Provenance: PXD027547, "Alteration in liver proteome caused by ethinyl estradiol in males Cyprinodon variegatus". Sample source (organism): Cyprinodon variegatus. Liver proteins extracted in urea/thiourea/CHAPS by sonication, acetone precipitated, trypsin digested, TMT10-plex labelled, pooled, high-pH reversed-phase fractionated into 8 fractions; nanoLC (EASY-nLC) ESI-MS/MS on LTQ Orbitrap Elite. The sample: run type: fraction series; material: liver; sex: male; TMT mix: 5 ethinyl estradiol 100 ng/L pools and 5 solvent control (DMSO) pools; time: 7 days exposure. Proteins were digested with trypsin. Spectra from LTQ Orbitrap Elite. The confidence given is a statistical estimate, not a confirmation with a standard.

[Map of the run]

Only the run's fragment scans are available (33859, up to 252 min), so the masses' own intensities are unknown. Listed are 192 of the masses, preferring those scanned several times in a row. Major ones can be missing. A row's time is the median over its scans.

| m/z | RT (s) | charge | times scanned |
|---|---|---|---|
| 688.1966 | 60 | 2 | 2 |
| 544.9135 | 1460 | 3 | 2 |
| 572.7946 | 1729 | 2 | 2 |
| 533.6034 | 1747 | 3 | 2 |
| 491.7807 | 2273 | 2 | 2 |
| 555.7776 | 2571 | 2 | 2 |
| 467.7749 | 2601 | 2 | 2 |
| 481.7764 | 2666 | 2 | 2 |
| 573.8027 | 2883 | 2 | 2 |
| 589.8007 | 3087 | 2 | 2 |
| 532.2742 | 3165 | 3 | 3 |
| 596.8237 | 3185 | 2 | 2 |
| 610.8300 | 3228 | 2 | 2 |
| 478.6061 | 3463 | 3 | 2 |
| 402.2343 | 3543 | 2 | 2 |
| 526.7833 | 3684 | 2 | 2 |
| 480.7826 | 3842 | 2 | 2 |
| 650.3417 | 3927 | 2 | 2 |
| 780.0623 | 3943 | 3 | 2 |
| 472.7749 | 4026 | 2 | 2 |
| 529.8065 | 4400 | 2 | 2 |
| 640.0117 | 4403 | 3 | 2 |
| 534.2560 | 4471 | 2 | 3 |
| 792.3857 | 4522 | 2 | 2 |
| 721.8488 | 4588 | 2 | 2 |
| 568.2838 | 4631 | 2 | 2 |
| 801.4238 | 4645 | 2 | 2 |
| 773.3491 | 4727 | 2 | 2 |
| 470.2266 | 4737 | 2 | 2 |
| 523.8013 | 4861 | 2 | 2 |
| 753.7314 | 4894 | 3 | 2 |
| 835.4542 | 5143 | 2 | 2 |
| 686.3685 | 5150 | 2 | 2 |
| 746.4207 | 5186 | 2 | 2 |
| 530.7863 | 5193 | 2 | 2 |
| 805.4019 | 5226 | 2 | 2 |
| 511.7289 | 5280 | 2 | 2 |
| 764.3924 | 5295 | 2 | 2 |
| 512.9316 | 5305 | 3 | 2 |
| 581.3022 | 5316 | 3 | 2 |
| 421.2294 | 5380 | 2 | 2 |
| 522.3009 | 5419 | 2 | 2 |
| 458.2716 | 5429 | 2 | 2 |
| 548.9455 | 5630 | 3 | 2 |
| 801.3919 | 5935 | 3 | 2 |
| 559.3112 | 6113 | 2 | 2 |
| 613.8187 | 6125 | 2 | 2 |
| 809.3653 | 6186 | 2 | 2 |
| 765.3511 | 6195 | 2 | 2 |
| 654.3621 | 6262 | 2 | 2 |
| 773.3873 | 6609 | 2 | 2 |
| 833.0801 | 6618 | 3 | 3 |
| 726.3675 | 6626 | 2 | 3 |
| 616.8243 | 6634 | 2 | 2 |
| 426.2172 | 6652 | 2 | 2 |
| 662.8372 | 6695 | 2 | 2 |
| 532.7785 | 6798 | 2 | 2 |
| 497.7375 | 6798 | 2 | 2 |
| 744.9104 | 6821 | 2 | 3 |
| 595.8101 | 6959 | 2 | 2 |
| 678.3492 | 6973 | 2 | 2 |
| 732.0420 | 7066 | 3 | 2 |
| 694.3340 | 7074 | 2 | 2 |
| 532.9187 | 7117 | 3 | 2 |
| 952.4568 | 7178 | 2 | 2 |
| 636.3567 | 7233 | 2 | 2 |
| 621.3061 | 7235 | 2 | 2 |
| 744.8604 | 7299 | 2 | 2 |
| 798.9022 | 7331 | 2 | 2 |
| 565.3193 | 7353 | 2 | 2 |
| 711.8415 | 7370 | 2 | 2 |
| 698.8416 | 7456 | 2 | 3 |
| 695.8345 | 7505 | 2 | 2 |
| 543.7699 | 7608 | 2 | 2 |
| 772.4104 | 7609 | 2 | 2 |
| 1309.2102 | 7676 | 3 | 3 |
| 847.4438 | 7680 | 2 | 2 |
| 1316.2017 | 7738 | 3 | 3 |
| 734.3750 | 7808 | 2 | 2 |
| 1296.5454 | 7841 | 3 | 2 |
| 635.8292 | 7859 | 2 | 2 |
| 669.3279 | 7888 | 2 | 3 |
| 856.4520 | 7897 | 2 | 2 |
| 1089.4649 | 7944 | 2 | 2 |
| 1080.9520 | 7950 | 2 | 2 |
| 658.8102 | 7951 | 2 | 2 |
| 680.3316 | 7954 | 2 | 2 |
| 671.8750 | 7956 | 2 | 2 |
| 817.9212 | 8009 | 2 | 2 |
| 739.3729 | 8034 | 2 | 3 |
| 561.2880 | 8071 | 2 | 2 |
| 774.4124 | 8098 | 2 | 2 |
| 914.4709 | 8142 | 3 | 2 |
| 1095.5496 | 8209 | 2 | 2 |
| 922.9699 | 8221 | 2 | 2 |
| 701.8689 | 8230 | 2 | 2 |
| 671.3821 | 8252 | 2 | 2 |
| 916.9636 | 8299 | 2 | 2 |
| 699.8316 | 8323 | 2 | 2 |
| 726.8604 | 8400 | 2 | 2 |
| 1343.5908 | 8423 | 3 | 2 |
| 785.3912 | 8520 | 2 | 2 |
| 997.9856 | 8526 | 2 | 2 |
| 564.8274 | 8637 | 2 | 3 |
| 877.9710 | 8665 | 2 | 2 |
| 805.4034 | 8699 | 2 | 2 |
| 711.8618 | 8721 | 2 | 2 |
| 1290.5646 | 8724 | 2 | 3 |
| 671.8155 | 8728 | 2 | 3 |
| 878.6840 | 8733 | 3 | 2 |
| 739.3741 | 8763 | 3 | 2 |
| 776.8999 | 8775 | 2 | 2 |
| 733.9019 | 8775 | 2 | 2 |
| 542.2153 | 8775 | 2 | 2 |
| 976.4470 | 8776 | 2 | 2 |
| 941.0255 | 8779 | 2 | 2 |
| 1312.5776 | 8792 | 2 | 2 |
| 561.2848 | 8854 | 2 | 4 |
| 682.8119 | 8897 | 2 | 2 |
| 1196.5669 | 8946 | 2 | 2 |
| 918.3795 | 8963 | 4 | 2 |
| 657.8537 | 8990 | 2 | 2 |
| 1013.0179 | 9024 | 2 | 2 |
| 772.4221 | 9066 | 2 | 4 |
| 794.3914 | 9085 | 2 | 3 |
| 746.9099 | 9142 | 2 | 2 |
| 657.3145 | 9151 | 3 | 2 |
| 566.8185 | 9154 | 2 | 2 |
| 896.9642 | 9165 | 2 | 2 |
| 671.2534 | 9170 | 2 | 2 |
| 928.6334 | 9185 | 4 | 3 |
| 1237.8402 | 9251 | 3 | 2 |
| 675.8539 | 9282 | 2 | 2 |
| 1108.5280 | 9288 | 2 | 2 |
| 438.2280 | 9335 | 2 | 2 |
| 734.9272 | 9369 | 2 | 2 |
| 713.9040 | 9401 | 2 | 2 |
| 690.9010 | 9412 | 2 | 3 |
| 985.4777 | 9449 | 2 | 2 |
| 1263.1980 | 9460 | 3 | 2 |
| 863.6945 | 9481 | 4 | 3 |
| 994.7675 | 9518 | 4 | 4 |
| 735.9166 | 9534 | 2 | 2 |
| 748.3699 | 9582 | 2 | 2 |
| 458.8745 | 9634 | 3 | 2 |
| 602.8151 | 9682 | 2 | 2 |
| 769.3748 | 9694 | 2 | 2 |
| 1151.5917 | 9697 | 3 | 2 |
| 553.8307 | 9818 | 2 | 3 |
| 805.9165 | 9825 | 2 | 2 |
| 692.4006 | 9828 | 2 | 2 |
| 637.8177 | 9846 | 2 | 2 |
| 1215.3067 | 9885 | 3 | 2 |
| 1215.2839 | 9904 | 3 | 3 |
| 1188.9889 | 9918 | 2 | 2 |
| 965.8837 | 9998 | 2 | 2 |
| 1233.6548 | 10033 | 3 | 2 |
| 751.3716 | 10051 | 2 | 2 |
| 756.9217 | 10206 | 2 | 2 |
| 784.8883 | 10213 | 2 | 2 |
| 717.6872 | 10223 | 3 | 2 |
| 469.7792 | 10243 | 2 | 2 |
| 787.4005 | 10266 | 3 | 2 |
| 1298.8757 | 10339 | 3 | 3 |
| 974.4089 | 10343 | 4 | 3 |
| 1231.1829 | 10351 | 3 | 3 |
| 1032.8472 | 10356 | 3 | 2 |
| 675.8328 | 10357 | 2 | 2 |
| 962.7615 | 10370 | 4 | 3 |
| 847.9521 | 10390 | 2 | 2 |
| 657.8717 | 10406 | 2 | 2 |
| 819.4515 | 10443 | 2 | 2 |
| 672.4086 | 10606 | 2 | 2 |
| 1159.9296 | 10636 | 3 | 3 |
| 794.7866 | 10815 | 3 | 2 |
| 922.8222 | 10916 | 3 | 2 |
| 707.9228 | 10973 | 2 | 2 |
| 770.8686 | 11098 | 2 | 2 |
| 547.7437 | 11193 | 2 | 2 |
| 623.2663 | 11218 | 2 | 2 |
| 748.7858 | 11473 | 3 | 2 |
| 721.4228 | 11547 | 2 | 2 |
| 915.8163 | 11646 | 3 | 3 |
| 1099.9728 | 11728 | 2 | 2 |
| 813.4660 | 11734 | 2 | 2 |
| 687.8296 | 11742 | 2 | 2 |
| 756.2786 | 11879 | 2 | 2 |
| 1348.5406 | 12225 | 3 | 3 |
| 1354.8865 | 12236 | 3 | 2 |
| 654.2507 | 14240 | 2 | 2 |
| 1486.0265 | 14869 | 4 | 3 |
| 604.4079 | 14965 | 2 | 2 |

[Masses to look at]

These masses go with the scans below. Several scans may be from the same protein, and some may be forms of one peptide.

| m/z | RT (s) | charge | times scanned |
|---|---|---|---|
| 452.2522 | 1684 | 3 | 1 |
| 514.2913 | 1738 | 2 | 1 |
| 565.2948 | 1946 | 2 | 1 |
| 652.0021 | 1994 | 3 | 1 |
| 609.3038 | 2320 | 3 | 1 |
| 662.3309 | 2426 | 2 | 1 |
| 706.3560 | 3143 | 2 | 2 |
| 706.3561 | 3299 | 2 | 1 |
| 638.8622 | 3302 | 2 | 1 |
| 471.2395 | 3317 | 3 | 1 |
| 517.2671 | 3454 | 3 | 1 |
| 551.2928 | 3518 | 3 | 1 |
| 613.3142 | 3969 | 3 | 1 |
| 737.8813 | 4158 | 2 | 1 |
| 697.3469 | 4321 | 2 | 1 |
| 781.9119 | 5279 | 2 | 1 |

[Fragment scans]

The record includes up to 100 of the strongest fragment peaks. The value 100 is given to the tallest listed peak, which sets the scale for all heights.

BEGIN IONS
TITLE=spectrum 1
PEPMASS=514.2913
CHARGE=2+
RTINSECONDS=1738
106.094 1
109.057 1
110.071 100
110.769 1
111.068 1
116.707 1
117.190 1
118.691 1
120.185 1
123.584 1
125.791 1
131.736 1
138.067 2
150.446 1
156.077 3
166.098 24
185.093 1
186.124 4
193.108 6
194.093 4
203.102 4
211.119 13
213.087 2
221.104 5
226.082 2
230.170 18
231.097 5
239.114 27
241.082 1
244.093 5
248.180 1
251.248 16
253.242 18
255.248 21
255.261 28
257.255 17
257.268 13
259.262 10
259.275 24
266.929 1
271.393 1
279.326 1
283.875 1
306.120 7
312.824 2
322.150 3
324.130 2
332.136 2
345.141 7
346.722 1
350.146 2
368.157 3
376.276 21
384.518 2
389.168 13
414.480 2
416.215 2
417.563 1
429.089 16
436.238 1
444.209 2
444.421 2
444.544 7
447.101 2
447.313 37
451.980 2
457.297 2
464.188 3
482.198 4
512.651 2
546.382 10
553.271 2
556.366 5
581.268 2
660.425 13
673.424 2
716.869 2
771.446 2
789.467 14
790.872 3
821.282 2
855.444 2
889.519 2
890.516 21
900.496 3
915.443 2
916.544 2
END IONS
Explained peaks: 110.071 [imm H], 203.102 [internal TE-CO], 211.119 [a2], 213.087 [internal TE-H2O], 221.104 [b2-H2O], 226.082 [internal EN-H2O], 230.170 [whole tag], 231.097 [internal TE], 239.114 [b2], 244.093 [internal EN], 345.141 [internal TEN], 350.146 [b3-H2O], 368.157 [b3], 376.276 [y1], 444.209 [internal TENV], 447.313 [y2], 464.188 [b4-H2O], 482.198 [b4], 546.382 [y3], 553.271 [a5], 581.268 [b5], 660.425 [y4], 789.467 [y5], 890.516 [y6]
Interpretation: HTENVAK[TMT6plex]
Match confidence: secure, 99%

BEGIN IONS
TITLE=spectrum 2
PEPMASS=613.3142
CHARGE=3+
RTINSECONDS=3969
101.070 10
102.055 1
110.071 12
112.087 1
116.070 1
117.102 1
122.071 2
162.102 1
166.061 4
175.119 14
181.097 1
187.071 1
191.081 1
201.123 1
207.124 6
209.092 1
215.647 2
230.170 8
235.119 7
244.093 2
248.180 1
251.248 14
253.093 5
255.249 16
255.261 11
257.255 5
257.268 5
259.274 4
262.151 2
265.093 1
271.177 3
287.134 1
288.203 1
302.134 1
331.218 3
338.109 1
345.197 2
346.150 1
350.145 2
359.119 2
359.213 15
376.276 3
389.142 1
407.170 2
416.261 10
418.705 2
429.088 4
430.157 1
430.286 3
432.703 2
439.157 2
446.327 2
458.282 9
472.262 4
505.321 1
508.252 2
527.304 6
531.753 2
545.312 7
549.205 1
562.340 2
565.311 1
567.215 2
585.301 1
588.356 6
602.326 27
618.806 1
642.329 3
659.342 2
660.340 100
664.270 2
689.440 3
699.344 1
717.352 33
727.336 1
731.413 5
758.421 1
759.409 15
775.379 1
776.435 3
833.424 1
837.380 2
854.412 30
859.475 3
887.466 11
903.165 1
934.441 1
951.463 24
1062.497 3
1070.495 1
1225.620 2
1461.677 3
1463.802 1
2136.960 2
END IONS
Explained peaks: 101.070 [imm Q], 102.055 [imm E], 110.071 [imm H], 112.087 [imm R-NH3], 175.119 [y1], 187.071 [internal GE], 207.124 [internal PH-CO], 230.170 [whole tag], 235.119 [internal PH], 244.093 [internal GEG], 253.093 [internal HD], 271.177 [y2-NH3], 288.203 [y2], 302.134 [internal VSD], 331.218 [a1], 350.145 [internal PHD], 359.119 [internal DGEG], 359.213 [b1], 407.170 [internal PHDG], 416.261 [y4], 418.705 [y8-H2O²⁺], 430.286 [a2], 439.157 [internal HDGE], 458.282 [b2], 527.304 [b3-H2O], 531.753 [y10-NH3²⁺], 545.312 [b3], 585.301 [y6-NH3], 602.326 [y6], 618.806 [b9²⁺], 642.329 [b4-H2O], 660.340 [b4], 699.344 [y7-H2O], 717.352 [y7], 731.413 [a5], 759.409 [b5], 837.380 [y8-NH3], 854.412 [y8], 859.475 [a6], 887.466 [b6], 934.441 [y9-NH3], 951.463 [y9], 1062.497 [y10-NH3], 1461.677 [b12-H2O]
Interpretation: [TMT6plex]-EVSDVQPHDGEGALR
Match confidence: secure, 99%

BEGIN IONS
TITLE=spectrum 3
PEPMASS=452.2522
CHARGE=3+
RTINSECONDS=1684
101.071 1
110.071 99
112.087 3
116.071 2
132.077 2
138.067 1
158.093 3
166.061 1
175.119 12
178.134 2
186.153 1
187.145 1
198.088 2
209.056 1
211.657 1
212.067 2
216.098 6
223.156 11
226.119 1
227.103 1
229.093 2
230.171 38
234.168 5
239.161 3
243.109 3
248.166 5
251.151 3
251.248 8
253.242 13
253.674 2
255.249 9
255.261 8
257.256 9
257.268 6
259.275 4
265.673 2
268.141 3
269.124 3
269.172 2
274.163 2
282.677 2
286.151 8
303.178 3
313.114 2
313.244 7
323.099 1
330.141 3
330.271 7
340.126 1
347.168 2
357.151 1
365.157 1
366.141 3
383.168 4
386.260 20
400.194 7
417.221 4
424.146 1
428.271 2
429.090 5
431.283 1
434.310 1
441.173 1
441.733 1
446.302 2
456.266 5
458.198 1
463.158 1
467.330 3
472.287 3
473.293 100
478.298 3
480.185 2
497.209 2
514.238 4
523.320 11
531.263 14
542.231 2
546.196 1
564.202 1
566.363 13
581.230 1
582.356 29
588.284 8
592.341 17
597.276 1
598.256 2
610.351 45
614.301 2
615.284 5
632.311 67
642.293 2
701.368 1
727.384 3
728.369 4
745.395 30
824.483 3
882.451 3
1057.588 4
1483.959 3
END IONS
Explained peaks: 101.071 [imm Q], 110.071 [imm H], 112.087 [imm R-NH3], 158.093 [y1-NH3], 175.119 [y1], 198.088 [internal TN-H2O], 216.098 [internal TN], 223.156 [internal HI-CO], 229.093 [internal NN], 230.171 [whole tag], 243.109 [internal NQ], 251.151 [internal HI], 286.151 [y2-NH3], 303.178 [y2], 330.141 [internal TNN], 357.151 [internal NNQ], 400.194 [y3-NH3], 417.221 [y3], 441.733 [y7²⁺], 456.266 [b2-NH3], 458.198 [internal TNNQ], 473.293 [b2], 514.238 [y4-NH3], 531.263 [y4], 582.356 [a3], 592.341 [b3-H2O], 610.351 [b3], 614.301 [y5-H2O], 615.284 [y5-NH3], 632.311 [y5], 727.384 [y6-H2O], 728.369 [y6-NH3], 745.395 [y6], 824.483 [b5], 882.451 [y7]
Interpretation: DK[TMT6plex]HITNNQR
Match confidence: secure, 99%

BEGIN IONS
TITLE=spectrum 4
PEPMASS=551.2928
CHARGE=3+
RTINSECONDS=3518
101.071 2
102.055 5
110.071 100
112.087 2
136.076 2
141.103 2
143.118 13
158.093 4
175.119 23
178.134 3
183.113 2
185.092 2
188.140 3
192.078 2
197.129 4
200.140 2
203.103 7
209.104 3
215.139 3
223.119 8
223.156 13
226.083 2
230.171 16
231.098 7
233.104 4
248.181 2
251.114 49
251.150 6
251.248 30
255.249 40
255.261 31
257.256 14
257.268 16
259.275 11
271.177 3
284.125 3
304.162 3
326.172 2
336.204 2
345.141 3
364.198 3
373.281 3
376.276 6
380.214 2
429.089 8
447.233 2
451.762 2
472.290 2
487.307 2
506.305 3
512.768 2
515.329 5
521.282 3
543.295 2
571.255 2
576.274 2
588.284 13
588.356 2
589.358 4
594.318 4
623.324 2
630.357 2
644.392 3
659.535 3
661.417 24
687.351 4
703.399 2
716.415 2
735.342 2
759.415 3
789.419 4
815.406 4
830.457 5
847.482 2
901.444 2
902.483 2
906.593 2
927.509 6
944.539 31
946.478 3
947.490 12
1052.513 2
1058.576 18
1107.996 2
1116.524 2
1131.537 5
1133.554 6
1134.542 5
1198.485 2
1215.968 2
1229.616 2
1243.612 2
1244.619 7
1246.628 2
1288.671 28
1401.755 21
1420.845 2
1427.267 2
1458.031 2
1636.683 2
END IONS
Explained peaks: 102.055 [imm E], 110.071 [imm H], 112.087 [imm R-NH3], 158.093 [y1-NH3], 175.119 [y1], 197.129 [internal LT-H2O], 203.103 [internal TE-CO], 215.139 [internal LT], 223.119 [a2], 223.156 [internal HL-CO], 230.171 [whole tag], 231.098 [internal TE], 233.104 [b2-H2O], 251.114 [b2], 251.150 [internal HL], 284.125 [internal PAD], 304.162 [y2], 336.204 [a3], 345.141 [internal TEN], 364.198 [b3], 380.214 [y4-NH3²⁺], 447.233 [b4-H2O], 487.307 [internal K[TMT6plex]E], 521.282 [y7-NH3²⁺], 576.274 [b5-H2O], 594.318 [y8²⁺], 644.392 [y3-NH3], 661.417 [y3], 759.415 [y4-NH3], 830.457 [y5-NH3], 847.482 [y5], 927.509 [y6-NH3], 944.539 [y6], 1058.576 [y7], 1288.671 [y9], 1401.755 [y10]
Interpretation: [Acetyl]-AHLTENPADK[TMT6plex]ER
Match confidence: secure, 99%

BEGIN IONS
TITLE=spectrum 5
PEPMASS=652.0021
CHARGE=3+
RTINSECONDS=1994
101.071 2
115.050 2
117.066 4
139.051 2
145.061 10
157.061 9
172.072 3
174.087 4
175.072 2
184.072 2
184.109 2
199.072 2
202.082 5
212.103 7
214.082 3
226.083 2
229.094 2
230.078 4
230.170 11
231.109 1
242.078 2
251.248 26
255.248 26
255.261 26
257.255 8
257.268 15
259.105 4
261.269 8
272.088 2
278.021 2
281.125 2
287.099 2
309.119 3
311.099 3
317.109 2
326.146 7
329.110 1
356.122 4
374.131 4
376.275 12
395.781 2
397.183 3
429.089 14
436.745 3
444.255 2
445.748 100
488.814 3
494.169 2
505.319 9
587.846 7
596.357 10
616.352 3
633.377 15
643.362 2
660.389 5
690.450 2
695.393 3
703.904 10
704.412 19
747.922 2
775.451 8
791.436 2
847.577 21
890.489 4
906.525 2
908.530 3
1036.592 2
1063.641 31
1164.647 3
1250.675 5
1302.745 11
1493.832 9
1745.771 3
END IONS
Explained peaks: 101.071 [imm Q], 117.066 [a2], 145.061 [b2], 172.072 [internal GGG], 174.087 [a3], 184.072 [b3-H2O], 202.082 [b3], 230.078 [internal GGD], 230.170 [whole tag], 231.109 [a4], 259.105 [b4], 287.099 [internal GGGD], 317.109 [internal GGDS], 356.122 [b5-H2O], 374.131 [b5], 376.275 [y1], 395.781 [y3²⁺], 488.814 [y5²⁺], 587.846 [y7-NH3²⁺], 596.357 [y7²⁺], 660.389 [y8²⁺], 695.393 [y9-NH3²⁺], 703.904 [y9²⁺], 847.577 [y4], 1063.641 [y6], 1302.745 [y8-NH3], 1493.832 [y10]
Interpretation: SGGGDSSSQQSEGGK[TMT6plex]K[TMT6plex]
Match confidence: secure, 99%

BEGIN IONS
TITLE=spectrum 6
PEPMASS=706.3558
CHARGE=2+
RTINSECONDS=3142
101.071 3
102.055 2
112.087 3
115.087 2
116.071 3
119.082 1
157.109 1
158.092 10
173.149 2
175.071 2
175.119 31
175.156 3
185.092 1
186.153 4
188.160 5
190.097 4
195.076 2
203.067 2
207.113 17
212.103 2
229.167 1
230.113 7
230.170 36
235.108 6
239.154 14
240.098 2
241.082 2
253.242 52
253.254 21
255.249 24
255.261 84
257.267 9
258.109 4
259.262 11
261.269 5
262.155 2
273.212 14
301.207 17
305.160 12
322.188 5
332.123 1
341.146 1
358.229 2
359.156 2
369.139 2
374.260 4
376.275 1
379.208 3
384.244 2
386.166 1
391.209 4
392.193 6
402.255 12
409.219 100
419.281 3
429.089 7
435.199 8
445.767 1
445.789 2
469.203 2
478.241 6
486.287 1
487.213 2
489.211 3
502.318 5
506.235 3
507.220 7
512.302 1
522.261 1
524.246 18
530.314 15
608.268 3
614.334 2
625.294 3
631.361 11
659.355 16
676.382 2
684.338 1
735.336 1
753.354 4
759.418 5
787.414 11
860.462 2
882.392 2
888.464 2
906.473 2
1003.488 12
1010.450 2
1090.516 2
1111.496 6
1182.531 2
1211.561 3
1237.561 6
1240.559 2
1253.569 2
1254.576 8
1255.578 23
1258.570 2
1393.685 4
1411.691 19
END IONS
Explained peaks: 101.071 [imm Q], 102.055 [imm E], 112.087 [imm R-NH3], 157.109 [y1-H2O], 158.092 [y1-NH3], 175.071 [internal DS-CO], 175.119 [y1], 203.067 [internal DS], 207.113 [internal SF-CO], 212.103 [internal TQ-H2O], 230.113 [internal TQ], 230.170 [whole tag], 235.108 [internal SF], 240.098 [internal QE-H2O], 258.109 [internal QE], 273.212 [a1], 301.207 [b1], 305.160 [y2-NH3], 322.188 [y2], 341.146 [internal TQE-H2O], 359.156 [internal TQE], 374.260 [a2], 384.244 [b2-H2O], 386.166 [internal QEQ], 391.209 [y3-H2O], 392.193 [y3-NH3], 402.255 [b2], 409.219 [y3], 487.213 [internal TQEQ], 502.318 [a3], 506.235 [y4-H2O], 507.220 [y4-NH3], 512.302 [b3-H2O], 524.246 [y4], 530.314 [b3], 608.268 [y5-NH3], 625.294 [y5], 631.361 [a4], 659.355 [b4], 735.336 [y6-H2O], 753.354 [y6], 759.418 [a5], 787.414 [b5], 860.462 [a6], 882.392 [y7], 888.464 [b6], 1003.488 [b7], 1010.450 [y8], 1090.516 [b8], 1111.496 [y9]
Interpretation: [TMT6plex]-ATQEQTDSFR
Match confidence: secure, 99%

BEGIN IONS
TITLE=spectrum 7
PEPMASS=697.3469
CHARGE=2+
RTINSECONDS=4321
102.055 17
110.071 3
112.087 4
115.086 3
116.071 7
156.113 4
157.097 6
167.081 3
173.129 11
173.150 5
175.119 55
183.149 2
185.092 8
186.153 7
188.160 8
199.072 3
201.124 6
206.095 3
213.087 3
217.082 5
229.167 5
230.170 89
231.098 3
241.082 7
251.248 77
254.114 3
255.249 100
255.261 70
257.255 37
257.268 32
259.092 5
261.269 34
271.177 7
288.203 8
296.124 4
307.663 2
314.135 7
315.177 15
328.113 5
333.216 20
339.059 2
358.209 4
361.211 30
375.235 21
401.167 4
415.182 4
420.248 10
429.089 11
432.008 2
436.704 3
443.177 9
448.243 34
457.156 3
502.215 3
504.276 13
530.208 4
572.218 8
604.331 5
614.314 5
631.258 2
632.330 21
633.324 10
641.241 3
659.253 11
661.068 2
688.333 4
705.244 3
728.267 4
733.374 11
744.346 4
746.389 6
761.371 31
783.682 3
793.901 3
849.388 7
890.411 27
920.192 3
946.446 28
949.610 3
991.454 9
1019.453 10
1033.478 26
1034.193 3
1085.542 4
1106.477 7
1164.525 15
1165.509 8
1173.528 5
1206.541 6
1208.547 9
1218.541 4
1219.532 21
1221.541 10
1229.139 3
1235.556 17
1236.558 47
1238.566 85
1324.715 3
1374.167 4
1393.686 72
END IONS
Explained peaks: 102.055 [imm E], 112.087 [imm R-NH3], 175.119 [y1], 230.170 [whole tag], 271.177 [y2-NH3], 288.203 [y2], 296.124 [internal PSE-H2O], 314.135 [internal PSE], 333.216 [a1], 358.209 [y3-NH3], 361.211 [b1], 375.235 [y3], 401.167 [internal SPSE], 420.248 [a2], 443.177 [internal PSEE], 448.243 [b2], 504.276 [y4], 572.218 [internal PSEEE], 604.331 [a4], 614.314 [b4-H2O], 632.330 [b4], 633.324 [y5], 659.253 [internal PSEEES], 688.333 [precursor-H2O²⁺], 733.374 [a5], 744.346 [y6-H2O], 761.371 [b5], 849.388 [y7], 890.411 [b6], 946.446 [y8], 991.454 [a7], 1019.453 [b7], 1033.478 [y9], 1106.477 [b8], 1393.686 [precursor]
Interpretation: [TMT6plex]-MSPSEEESLR
Match confidence: secure, 99%

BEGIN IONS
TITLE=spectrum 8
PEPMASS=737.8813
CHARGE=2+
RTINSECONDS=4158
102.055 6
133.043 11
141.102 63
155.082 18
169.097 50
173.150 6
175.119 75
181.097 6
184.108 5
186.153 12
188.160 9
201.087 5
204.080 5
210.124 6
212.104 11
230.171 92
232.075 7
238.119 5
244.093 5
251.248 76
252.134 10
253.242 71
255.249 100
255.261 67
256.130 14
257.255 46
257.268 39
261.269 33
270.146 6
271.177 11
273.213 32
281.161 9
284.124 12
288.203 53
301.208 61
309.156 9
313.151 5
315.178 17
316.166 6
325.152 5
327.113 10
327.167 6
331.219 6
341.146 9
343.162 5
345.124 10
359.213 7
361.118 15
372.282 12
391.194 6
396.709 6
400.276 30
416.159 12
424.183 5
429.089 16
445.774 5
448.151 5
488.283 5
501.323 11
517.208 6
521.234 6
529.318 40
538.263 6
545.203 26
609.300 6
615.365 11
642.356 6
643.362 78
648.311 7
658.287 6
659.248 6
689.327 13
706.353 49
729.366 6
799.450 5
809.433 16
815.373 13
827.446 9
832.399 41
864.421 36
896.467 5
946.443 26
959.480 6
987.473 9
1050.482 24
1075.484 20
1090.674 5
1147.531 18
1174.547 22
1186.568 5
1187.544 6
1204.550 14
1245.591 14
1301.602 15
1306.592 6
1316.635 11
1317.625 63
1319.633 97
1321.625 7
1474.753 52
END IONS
Explained peaks: 102.055 [imm E], 133.043 [imm C(cam)], 175.119 [y1], 230.171 [whole tag], 271.177 [y2-NH3], 273.213 [a1], 288.203 [y2], 301.208 [b1], 325.152 [internal VEN-H2O], 327.113 [internal PSC[Carbamidomethyl]-H2O], 341.146 [internal ENP], 343.162 [internal VEN], 345.124 [internal PSC[Carbamidomethyl]], 361.118 [internal C[Carbamidomethyl]AE], 372.282 [a2], 400.276 [b2], 416.159 [internal PSC[Carbamidomethyl]A], 448.151 [internal SC[Carbamidomethyl]AE], 488.283 [y4], 501.323 [a3], 529.318 [b3], 545.203 [internal PSC[Carbamidomethyl]AE], 615.365 [a4], 643.362 [b4], 648.311 [y5], 658.287 [internal PSC[Carbamidomethyl]AEI], 729.366 [precursor-NH3²⁺], 799.450 [a6], 809.433 [b6-H2O], 815.373 [y7-NH3], 827.446 [b6], 832.399 [y7], 946.443 [y8], 959.480 [a7], 987.473 [b7], 1075.484 [y9], 1174.547 [y10], 1474.753 [precursor]
Interpretation: [TMT6plex]-AVENPSC[Carbamidomethyl]AEIR
Match confidence: secure, 99%

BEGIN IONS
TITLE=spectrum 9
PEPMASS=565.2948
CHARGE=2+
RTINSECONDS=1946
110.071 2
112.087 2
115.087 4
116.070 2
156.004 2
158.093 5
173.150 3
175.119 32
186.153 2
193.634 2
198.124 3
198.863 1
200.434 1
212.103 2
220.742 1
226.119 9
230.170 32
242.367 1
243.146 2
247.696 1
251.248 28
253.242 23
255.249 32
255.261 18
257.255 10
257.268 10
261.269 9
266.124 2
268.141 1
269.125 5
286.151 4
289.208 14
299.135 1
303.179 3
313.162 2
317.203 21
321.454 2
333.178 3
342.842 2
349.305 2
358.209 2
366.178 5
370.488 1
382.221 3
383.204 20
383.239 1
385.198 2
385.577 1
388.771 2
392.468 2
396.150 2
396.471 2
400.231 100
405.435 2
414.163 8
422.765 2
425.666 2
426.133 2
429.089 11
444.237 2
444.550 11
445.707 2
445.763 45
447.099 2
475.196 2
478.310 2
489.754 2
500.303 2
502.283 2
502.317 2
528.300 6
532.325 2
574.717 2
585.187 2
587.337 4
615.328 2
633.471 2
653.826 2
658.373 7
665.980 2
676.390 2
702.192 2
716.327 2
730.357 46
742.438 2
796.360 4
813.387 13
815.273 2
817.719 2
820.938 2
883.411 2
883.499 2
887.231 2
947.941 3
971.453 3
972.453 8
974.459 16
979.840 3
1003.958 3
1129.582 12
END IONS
Explained peaks: 112.087 [imm R-NH3], 158.093 [y1-NH3], 175.119 [y1], 230.170 [whole tag], 286.151 [y2-NH3], 289.208 [a1], 299.135 [internal PNS], 303.179 [y2], 317.203 [b1], 382.221 [y3-H2O], 383.204 [y3-NH3], 400.231 [y3], 414.163 [internal PNSD], 500.303 [a3], 528.300 [b3], 587.337 [a4], 615.328 [b4], 716.327 [y6], 730.357 [b5], 796.360 [y7-NH3], 813.387 [y7], 1129.582 [precursor]
Interpretation: [TMT6plex]-SPNSDPQR
Match confidence: probable, 95%

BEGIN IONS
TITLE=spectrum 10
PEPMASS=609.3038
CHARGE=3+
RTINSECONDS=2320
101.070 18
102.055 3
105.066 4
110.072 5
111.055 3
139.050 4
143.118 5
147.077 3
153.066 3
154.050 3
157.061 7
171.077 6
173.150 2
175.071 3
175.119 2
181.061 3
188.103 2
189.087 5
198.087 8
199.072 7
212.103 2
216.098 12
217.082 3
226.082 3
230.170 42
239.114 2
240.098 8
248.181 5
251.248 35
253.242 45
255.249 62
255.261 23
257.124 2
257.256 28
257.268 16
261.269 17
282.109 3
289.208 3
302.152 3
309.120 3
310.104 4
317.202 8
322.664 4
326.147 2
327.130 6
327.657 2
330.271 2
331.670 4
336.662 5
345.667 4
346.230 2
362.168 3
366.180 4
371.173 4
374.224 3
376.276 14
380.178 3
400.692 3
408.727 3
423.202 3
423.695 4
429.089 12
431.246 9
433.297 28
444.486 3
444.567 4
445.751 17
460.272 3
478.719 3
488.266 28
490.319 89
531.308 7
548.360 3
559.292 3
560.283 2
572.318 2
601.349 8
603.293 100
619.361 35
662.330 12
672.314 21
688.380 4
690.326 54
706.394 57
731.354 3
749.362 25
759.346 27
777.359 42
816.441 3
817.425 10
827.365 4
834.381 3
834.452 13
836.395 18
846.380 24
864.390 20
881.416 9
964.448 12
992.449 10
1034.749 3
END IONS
Explained peaks: 101.070 [imm Q], 102.055 [imm E], 147.077 [internal SS-CO], 157.061 [internal SS-H2O], 175.071 [internal SS], 188.103 [internal SQ-CO], 189.087 [internal SE-CO], 198.087 [internal SQ-H2O], 199.072 [internal SE-H2O], 216.098 [internal SQ], 217.082 [internal SE], 230.170 [whole tag], 257.124 [internal QQ], 289.208 [a1], 317.202 [b1], 346.230 [a2], 374.224 [b2], 376.276 [y1], 408.727 [y6-H2O²⁺], 431.246 [b3], 433.297 [y2], 460.272 [a4], 488.266 [b4], 490.319 [y3], 560.283 [y9-NH3²⁺], 601.349 [y4-H2O], 603.293 [b5], 619.361 [y4], 662.330 [a6], 672.314 [b6-H2O], 688.380 [y5-H2O], 690.326 [b6], 706.394 [y5], 749.362 [a7], 759.346 [b7-H2O], 777.359 [b7], 816.441 [y6-H2O], 817.425 [y6-NH3], 834.452 [y6], 836.395 [a8], 846.380 [b8-H2O], 864.390 [b8], 964.448 [a9], 992.449 [b9]
Interpretation: [TMT6plex]-SGGGDSSSQQSEGGK[TMT6plex]
Match confidence: secure, 99%

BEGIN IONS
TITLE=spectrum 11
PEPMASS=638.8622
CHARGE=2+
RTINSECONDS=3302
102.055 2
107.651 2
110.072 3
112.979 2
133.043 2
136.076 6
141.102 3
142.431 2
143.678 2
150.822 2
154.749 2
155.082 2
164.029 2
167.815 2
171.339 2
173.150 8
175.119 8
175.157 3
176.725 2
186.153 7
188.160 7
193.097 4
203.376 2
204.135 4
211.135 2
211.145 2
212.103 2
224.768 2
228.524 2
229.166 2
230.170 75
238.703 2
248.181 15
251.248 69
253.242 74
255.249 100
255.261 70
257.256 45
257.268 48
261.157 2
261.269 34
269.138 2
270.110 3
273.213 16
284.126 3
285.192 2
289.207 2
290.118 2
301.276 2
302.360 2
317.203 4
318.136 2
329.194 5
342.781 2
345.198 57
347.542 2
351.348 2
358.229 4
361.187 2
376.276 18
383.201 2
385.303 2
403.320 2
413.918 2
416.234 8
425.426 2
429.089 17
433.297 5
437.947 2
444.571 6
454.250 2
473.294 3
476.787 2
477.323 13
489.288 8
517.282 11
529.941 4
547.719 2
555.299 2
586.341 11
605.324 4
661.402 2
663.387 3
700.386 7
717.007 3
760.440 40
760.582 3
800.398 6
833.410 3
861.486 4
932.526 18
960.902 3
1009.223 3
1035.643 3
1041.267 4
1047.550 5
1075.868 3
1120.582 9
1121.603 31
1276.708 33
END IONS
Explained peaks: 102.055 [imm E], 230.170 [whole tag], 317.203 [a1], 345.198 [b1], 376.276 [y1], 416.234 [b2], 477.323 [y2], 489.288 [a3], 517.282 [b3], 663.387 [y4], 760.440 [y5], 800.398 [b6], 861.486 [y6], 932.526 [y7], 1276.708 [precursor]
Interpretation: [TMT6plex]-N[Deamidated]ATPGETK[TMT6plex]
Match confidence: secure, 99%

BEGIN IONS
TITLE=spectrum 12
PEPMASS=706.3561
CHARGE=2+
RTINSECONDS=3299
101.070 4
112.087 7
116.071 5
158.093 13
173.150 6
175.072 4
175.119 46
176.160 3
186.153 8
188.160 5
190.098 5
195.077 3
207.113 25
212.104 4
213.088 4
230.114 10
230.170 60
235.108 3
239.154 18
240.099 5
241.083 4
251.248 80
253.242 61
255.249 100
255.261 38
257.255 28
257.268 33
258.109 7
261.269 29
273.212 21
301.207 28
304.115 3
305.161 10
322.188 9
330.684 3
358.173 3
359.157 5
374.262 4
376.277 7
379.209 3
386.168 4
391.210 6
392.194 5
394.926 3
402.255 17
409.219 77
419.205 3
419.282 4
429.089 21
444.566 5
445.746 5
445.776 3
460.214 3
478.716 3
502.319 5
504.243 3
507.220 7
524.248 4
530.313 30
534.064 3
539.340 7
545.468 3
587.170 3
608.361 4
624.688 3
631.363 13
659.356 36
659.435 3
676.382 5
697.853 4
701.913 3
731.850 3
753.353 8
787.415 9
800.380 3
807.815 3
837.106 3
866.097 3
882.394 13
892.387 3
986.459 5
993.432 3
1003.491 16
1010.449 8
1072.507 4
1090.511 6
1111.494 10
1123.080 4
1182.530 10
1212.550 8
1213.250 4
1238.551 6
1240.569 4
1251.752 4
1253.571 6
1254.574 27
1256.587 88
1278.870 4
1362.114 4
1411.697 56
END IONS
The same precursor as scan 6, but 3 min later. The peaks in common include scan 6's y1, y2, y3, y4, y6, y7, y8 and y9.
Explained peaks: 101.070 [imm Q], 112.087 [imm R-NH3], 158.093 [y1-NH3], 175.119 [y1], 230.170 [whole tag], 273.212 [a1], 301.207 [b1], 304.115 [internal TDS], 305.161 [y2-NH3], 322.188 [y2], 359.157 [internal TQE], 374.262 [a2], 386.168 [internal QEQ], 391.210 [y3-H2O], 392.194 [y3-NH3], 402.255 [b2], 409.219 [y3], 502.319 [a3], 507.220 [y4-NH3], 524.248 [y4], 530.313 [b3], 631.363 [a4], 659.356 [b4], 753.353 [y6], 787.415 [b5], 882.394 [y7], 986.459 [b7-NH3], 993.432 [y8-NH3], 1003.491 [b7], 1010.449 [y8], 1072.507 [b8-H2O], 1090.511 [b8], 1111.494 [y9], 1411.697 [precursor]
Interpretation: [TMT6plex]-ATQEQTDSFR
Match confidence: secure, 99%

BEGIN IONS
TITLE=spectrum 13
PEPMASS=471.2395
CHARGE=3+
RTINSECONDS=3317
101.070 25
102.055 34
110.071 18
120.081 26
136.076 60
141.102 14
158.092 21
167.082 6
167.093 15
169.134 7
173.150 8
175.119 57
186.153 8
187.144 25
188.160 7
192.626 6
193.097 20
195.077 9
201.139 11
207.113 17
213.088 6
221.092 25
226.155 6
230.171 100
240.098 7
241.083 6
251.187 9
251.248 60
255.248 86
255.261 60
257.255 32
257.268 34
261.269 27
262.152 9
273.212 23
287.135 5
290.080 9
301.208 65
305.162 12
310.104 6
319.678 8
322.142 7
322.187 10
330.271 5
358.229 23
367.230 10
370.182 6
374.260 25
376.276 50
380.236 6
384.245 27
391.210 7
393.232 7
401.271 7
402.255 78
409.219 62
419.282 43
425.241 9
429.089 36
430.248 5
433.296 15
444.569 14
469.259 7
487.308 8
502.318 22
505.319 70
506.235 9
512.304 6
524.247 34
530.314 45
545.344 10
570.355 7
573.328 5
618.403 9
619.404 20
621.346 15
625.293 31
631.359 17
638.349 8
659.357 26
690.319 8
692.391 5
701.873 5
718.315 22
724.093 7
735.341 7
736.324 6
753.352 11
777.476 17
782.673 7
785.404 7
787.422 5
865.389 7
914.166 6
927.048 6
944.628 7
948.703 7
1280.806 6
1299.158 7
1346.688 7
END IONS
The same neutral mass as scan 6, in a different charge state, but 3 min later. Shared peaks include that scan's b4, b5, y1, y2, y3, y4, y5 and y6.
Explained peaks: 101.070 [imm Q], 102.055 [imm E], 120.081 [imm F], 158.092 [y1-NH3], 175.119 [y1], 230.171 [whole tag], 273.212 [a1], 301.208 [b1], 305.162 [y2-NH3], 322.187 [y2], 374.260 [a2], 384.245 [b2-H2O], 391.210 [y3-H2O], 402.255 [b2], 409.219 [y3], 502.318 [a3], 506.235 [y4-H2O], 512.304 [b3-H2O], 524.247 [y4], 530.314 [b3], 625.293 [y5], 631.359 [a4], 659.357 [b4], 735.341 [y6-H2O], 736.324 [y6-NH3], 753.352 [y6], 787.422 [b5]
Interpretation: [TMT6plex]-ATQEQTDSFR
Match confidence: secure, 99%

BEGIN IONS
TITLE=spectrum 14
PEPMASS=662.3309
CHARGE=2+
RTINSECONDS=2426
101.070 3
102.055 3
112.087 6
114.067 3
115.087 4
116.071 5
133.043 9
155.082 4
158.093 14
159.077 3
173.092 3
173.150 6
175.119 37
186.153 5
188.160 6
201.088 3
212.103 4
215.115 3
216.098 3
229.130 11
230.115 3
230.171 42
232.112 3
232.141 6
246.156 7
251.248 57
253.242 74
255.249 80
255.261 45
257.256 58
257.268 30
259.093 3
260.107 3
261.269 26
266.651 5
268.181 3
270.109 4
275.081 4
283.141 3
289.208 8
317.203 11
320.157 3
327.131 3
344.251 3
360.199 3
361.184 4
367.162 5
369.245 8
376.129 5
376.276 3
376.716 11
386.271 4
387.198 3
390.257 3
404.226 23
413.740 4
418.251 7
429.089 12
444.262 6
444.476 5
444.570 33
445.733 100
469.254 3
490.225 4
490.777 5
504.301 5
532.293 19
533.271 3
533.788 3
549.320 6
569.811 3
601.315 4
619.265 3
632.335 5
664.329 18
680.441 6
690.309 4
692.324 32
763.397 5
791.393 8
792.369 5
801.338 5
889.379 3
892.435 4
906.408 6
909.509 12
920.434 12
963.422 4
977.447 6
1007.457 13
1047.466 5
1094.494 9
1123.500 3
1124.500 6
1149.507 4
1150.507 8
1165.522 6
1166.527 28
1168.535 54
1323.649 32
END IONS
Explained peaks: 102.055 [imm E], 112.087 [imm R-NH3], 133.043 [imm C(cam)], 158.093 [y1-NH3], 175.119 [y1], 229.130 [y2-NH3], 230.171 [whole tag], 246.156 [y2], 289.208 [a1], 317.203 [b1], 387.198 [y4-NH3], 390.257 [a2], 404.226 [y4], 418.251 [b2], 504.301 [a3], 532.293 [b3], 533.271 [y5], 632.335 [y6], 664.329 [a4], 692.324 [b4], 763.397 [a5], 791.393 [b5], 792.369 [y7], 889.379 [y8-NH3], 892.435 [a6], 906.408 [y8], 920.434 [b6], 1007.457 [y9], 1323.649 [precursor]
Interpretation: [TMT6plex]-STNC[Carbamidomethyl]VEGTAR
Match confidence: secure, 99%

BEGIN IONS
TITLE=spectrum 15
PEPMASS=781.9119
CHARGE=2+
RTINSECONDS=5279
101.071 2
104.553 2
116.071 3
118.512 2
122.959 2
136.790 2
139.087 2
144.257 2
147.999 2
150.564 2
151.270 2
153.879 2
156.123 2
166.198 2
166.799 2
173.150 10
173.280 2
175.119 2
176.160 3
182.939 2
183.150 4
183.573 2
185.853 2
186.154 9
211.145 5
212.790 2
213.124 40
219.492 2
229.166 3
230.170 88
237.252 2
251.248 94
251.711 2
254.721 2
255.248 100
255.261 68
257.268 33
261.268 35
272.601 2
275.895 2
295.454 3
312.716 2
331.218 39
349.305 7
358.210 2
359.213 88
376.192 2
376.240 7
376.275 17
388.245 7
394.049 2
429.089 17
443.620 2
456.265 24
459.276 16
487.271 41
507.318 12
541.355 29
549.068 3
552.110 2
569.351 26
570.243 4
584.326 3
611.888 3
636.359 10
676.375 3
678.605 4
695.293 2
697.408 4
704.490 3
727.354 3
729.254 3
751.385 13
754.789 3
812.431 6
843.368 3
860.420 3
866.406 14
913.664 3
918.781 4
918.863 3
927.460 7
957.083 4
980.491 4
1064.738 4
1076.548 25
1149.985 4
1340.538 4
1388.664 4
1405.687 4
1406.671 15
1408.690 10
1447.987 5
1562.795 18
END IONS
Explained peaks: 101.071 [imm Q], 230.170 [whole tag], 331.218 [a1], 359.213 [b1], 376.192 [y4²⁺], 376.275 [y1], 459.276 [a2], 487.271 [b2], 507.318 [y2], 570.243 [internal PLDDE], 584.326 [b3], 636.359 [y3], 697.408 [b4], 751.385 [y4], 812.431 [b5], 866.406 [y5], 927.460 [b6], 1076.548 [y7]
Interpretation: [TMT6plex]-EQPLDDEMK[TMT6plex]
Match confidence: secure, 99%

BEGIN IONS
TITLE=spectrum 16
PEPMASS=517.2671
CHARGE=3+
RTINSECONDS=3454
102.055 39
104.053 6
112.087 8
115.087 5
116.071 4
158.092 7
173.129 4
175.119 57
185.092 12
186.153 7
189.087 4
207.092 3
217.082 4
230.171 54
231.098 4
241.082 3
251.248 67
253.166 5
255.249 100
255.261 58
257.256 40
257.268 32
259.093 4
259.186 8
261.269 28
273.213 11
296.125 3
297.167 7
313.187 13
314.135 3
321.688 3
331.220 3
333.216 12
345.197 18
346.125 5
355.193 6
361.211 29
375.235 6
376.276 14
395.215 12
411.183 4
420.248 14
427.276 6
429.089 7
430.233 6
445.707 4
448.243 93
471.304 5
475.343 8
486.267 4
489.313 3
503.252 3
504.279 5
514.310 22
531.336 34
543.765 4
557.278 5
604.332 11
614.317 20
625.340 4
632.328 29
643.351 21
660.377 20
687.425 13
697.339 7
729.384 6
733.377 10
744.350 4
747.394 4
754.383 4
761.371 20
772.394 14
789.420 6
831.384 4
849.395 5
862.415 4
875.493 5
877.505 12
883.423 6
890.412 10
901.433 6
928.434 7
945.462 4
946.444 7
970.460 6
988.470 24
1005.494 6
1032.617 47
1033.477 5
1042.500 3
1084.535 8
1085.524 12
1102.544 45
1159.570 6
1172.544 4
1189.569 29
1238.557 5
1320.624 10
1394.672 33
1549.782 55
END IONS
Against scan 7, the neutral mass is about 156.10 Da heavier. Shared peaks include scan 7's b1, b2, b4, b5, b6 and y1. Shifted by that mass: that scan's y3 to 531.336 (y4 here), y4 to 660.377 (y5 here), y5 to 789.420 (y6 here), y7 to 1005.494 (y8 here), y8 to 1102.544 (y9 here).
Explained peaks: 102.055 [imm E], 104.053 [imm M], 112.087 [imm R-NH3], 158.092 [y1-NH3], 175.119 [y1], 230.171 [whole tag], 296.125 [internal PSE-H2O], 314.135 [internal PSE], 321.688 [y5-H2O²⁺], 331.220 [y2], 333.216 [a1], 346.125 [internal SEE], 361.211 [b1], 395.215 [y6²⁺], 420.248 [a2], 427.276 [y3-NH3], 430.233 [b2-H2O], 448.243 [b2], 486.267 [internal ESLR], 503.252 [y8²⁺], 514.310 [y4-NH3], 531.336 [y4], 604.332 [a4], 614.317 [b4-H2O], 632.328 [b4], 643.351 [y5-NH3], 660.377 [y5], 733.377 [a5], 761.371 [b5], 772.394 [y6-NH3], 789.420 [y6], 862.415 [a6], 890.412 [b6], 901.433 [y7-NH3], 988.470 [y8-NH3], 1005.494 [y8], 1084.535 [y9-H2O], 1085.524 [y9-NH3], 1102.544 [y9], 1172.544 [y10-NH3], 1549.782 [precursor]
Interpretation: [TMT6plex]-MSPSEEESLRR
Match confidence: secure, 99%

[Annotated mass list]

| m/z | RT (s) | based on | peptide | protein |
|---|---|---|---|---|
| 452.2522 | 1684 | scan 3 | DK[TMT6plex]HITNNQR | Phosphoglycerate kinase (A0A3Q2CFU7) |
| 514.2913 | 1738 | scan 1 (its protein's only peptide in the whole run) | HTENVAK[TMT6plex] | CTCF (rests on one peptide) |
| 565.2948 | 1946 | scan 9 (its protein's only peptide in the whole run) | [TMT6plex]-SPNSDPQR | HCLS1 associated protein X-1 (A0A3Q2G224) (rests on one peptide) |
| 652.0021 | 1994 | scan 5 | SGGGDSSSQQSEGGK[TMT6plex]K[TMT6plex] | Signal recognition particle 19 kDa protein (A0A3Q2EBI7) |
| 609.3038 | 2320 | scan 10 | [TMT6plex]-SGGGDSSSQQSEGGK[TMT6plex] | Signal recognition particle 19 kDa protein (A0A3Q2EBI7) |
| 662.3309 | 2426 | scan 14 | [TMT6plex]-STNC[Carbamidomethyl]VEGTAR | Sodium/potassium-transporting ATPase subunit alpha (A0A3Q2FU86) |
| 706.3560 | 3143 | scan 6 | [TMT6plex]-ATQEQTDSFR | Phosphoglycerate kinase (A0A3Q2CFU7) |
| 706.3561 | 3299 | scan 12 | [TMT6plex]-ATQEQTDSFR | Phosphoglycerate kinase (A0A3Q2CFU7) |
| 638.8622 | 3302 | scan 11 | [TMT6plex]-N[Deamidated]ATPGETK[TMT6plex] | Sodium/potassium-transporting ATPase subunit alpha (A0A3Q2FU86) |
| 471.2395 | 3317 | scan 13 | [TMT6plex]-ATQEQTDSFR | Phosphoglycerate kinase (A0A3Q2CFU7) |
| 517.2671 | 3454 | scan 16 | [TMT6plex]-MSPSEEESLRR | Direct IAP-binding protein with low pI (A0A3Q2GMS0) |
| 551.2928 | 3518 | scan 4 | [Acetyl]-AHLTENPADK[TMT6plex]ER | Signal recognition particle 19 kDa protein (A0A3Q2EBI7) |
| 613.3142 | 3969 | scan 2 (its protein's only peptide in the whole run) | [TMT6plex]-EVSDVQPHDGEGALR | F-actin-capping protein subunit alpha (A0A3Q2GK86) (rests on one peptide) |
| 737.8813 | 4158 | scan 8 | [TMT6plex]-AVENPSC[Carbamidomethyl]AEIR | Signal recognition particle 19 kDa protein (A0A3Q2EBI7) |
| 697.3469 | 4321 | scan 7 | [TMT6plex]-MSPSEEESLR | Direct IAP-binding protein with low pI (A0A3Q2GMS0) |
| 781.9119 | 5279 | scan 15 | [TMT6plex]-EQPLDDEMK[TMT6plex] | Sodium/potassium-transporting ATPase subunit alpha (A0A3Q2FU86) |

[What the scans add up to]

- Scans 3, 6, 12 and 13: 2 peptides of Phosphoglycerate kinase (A0A3Q2CFU7). These scans cover residues 31-39 and 142-151 of its 417 residues.
- Scans 4, 5, 8 and 10: 4 peptides of Signal recognition particle 19 kDa protein (A0A3Q2EBI7). These scans cover residues 2-13, 39-49 and 120-135 of its 141 residues.
- Scans 7 and 16: 2 peptides of Direct IAP-binding protein with low pI (A0A3Q2GMS0). These scans cover residues 133-143 of its 250 residues.
- Scans 11, 14 and 15: 3 peptides of Sodium/potassium-transporting ATPase subunit alpha (A0A3Q2FU86). These scans cover residues 151-160, 400-407 and 432-440 of its 928 residues.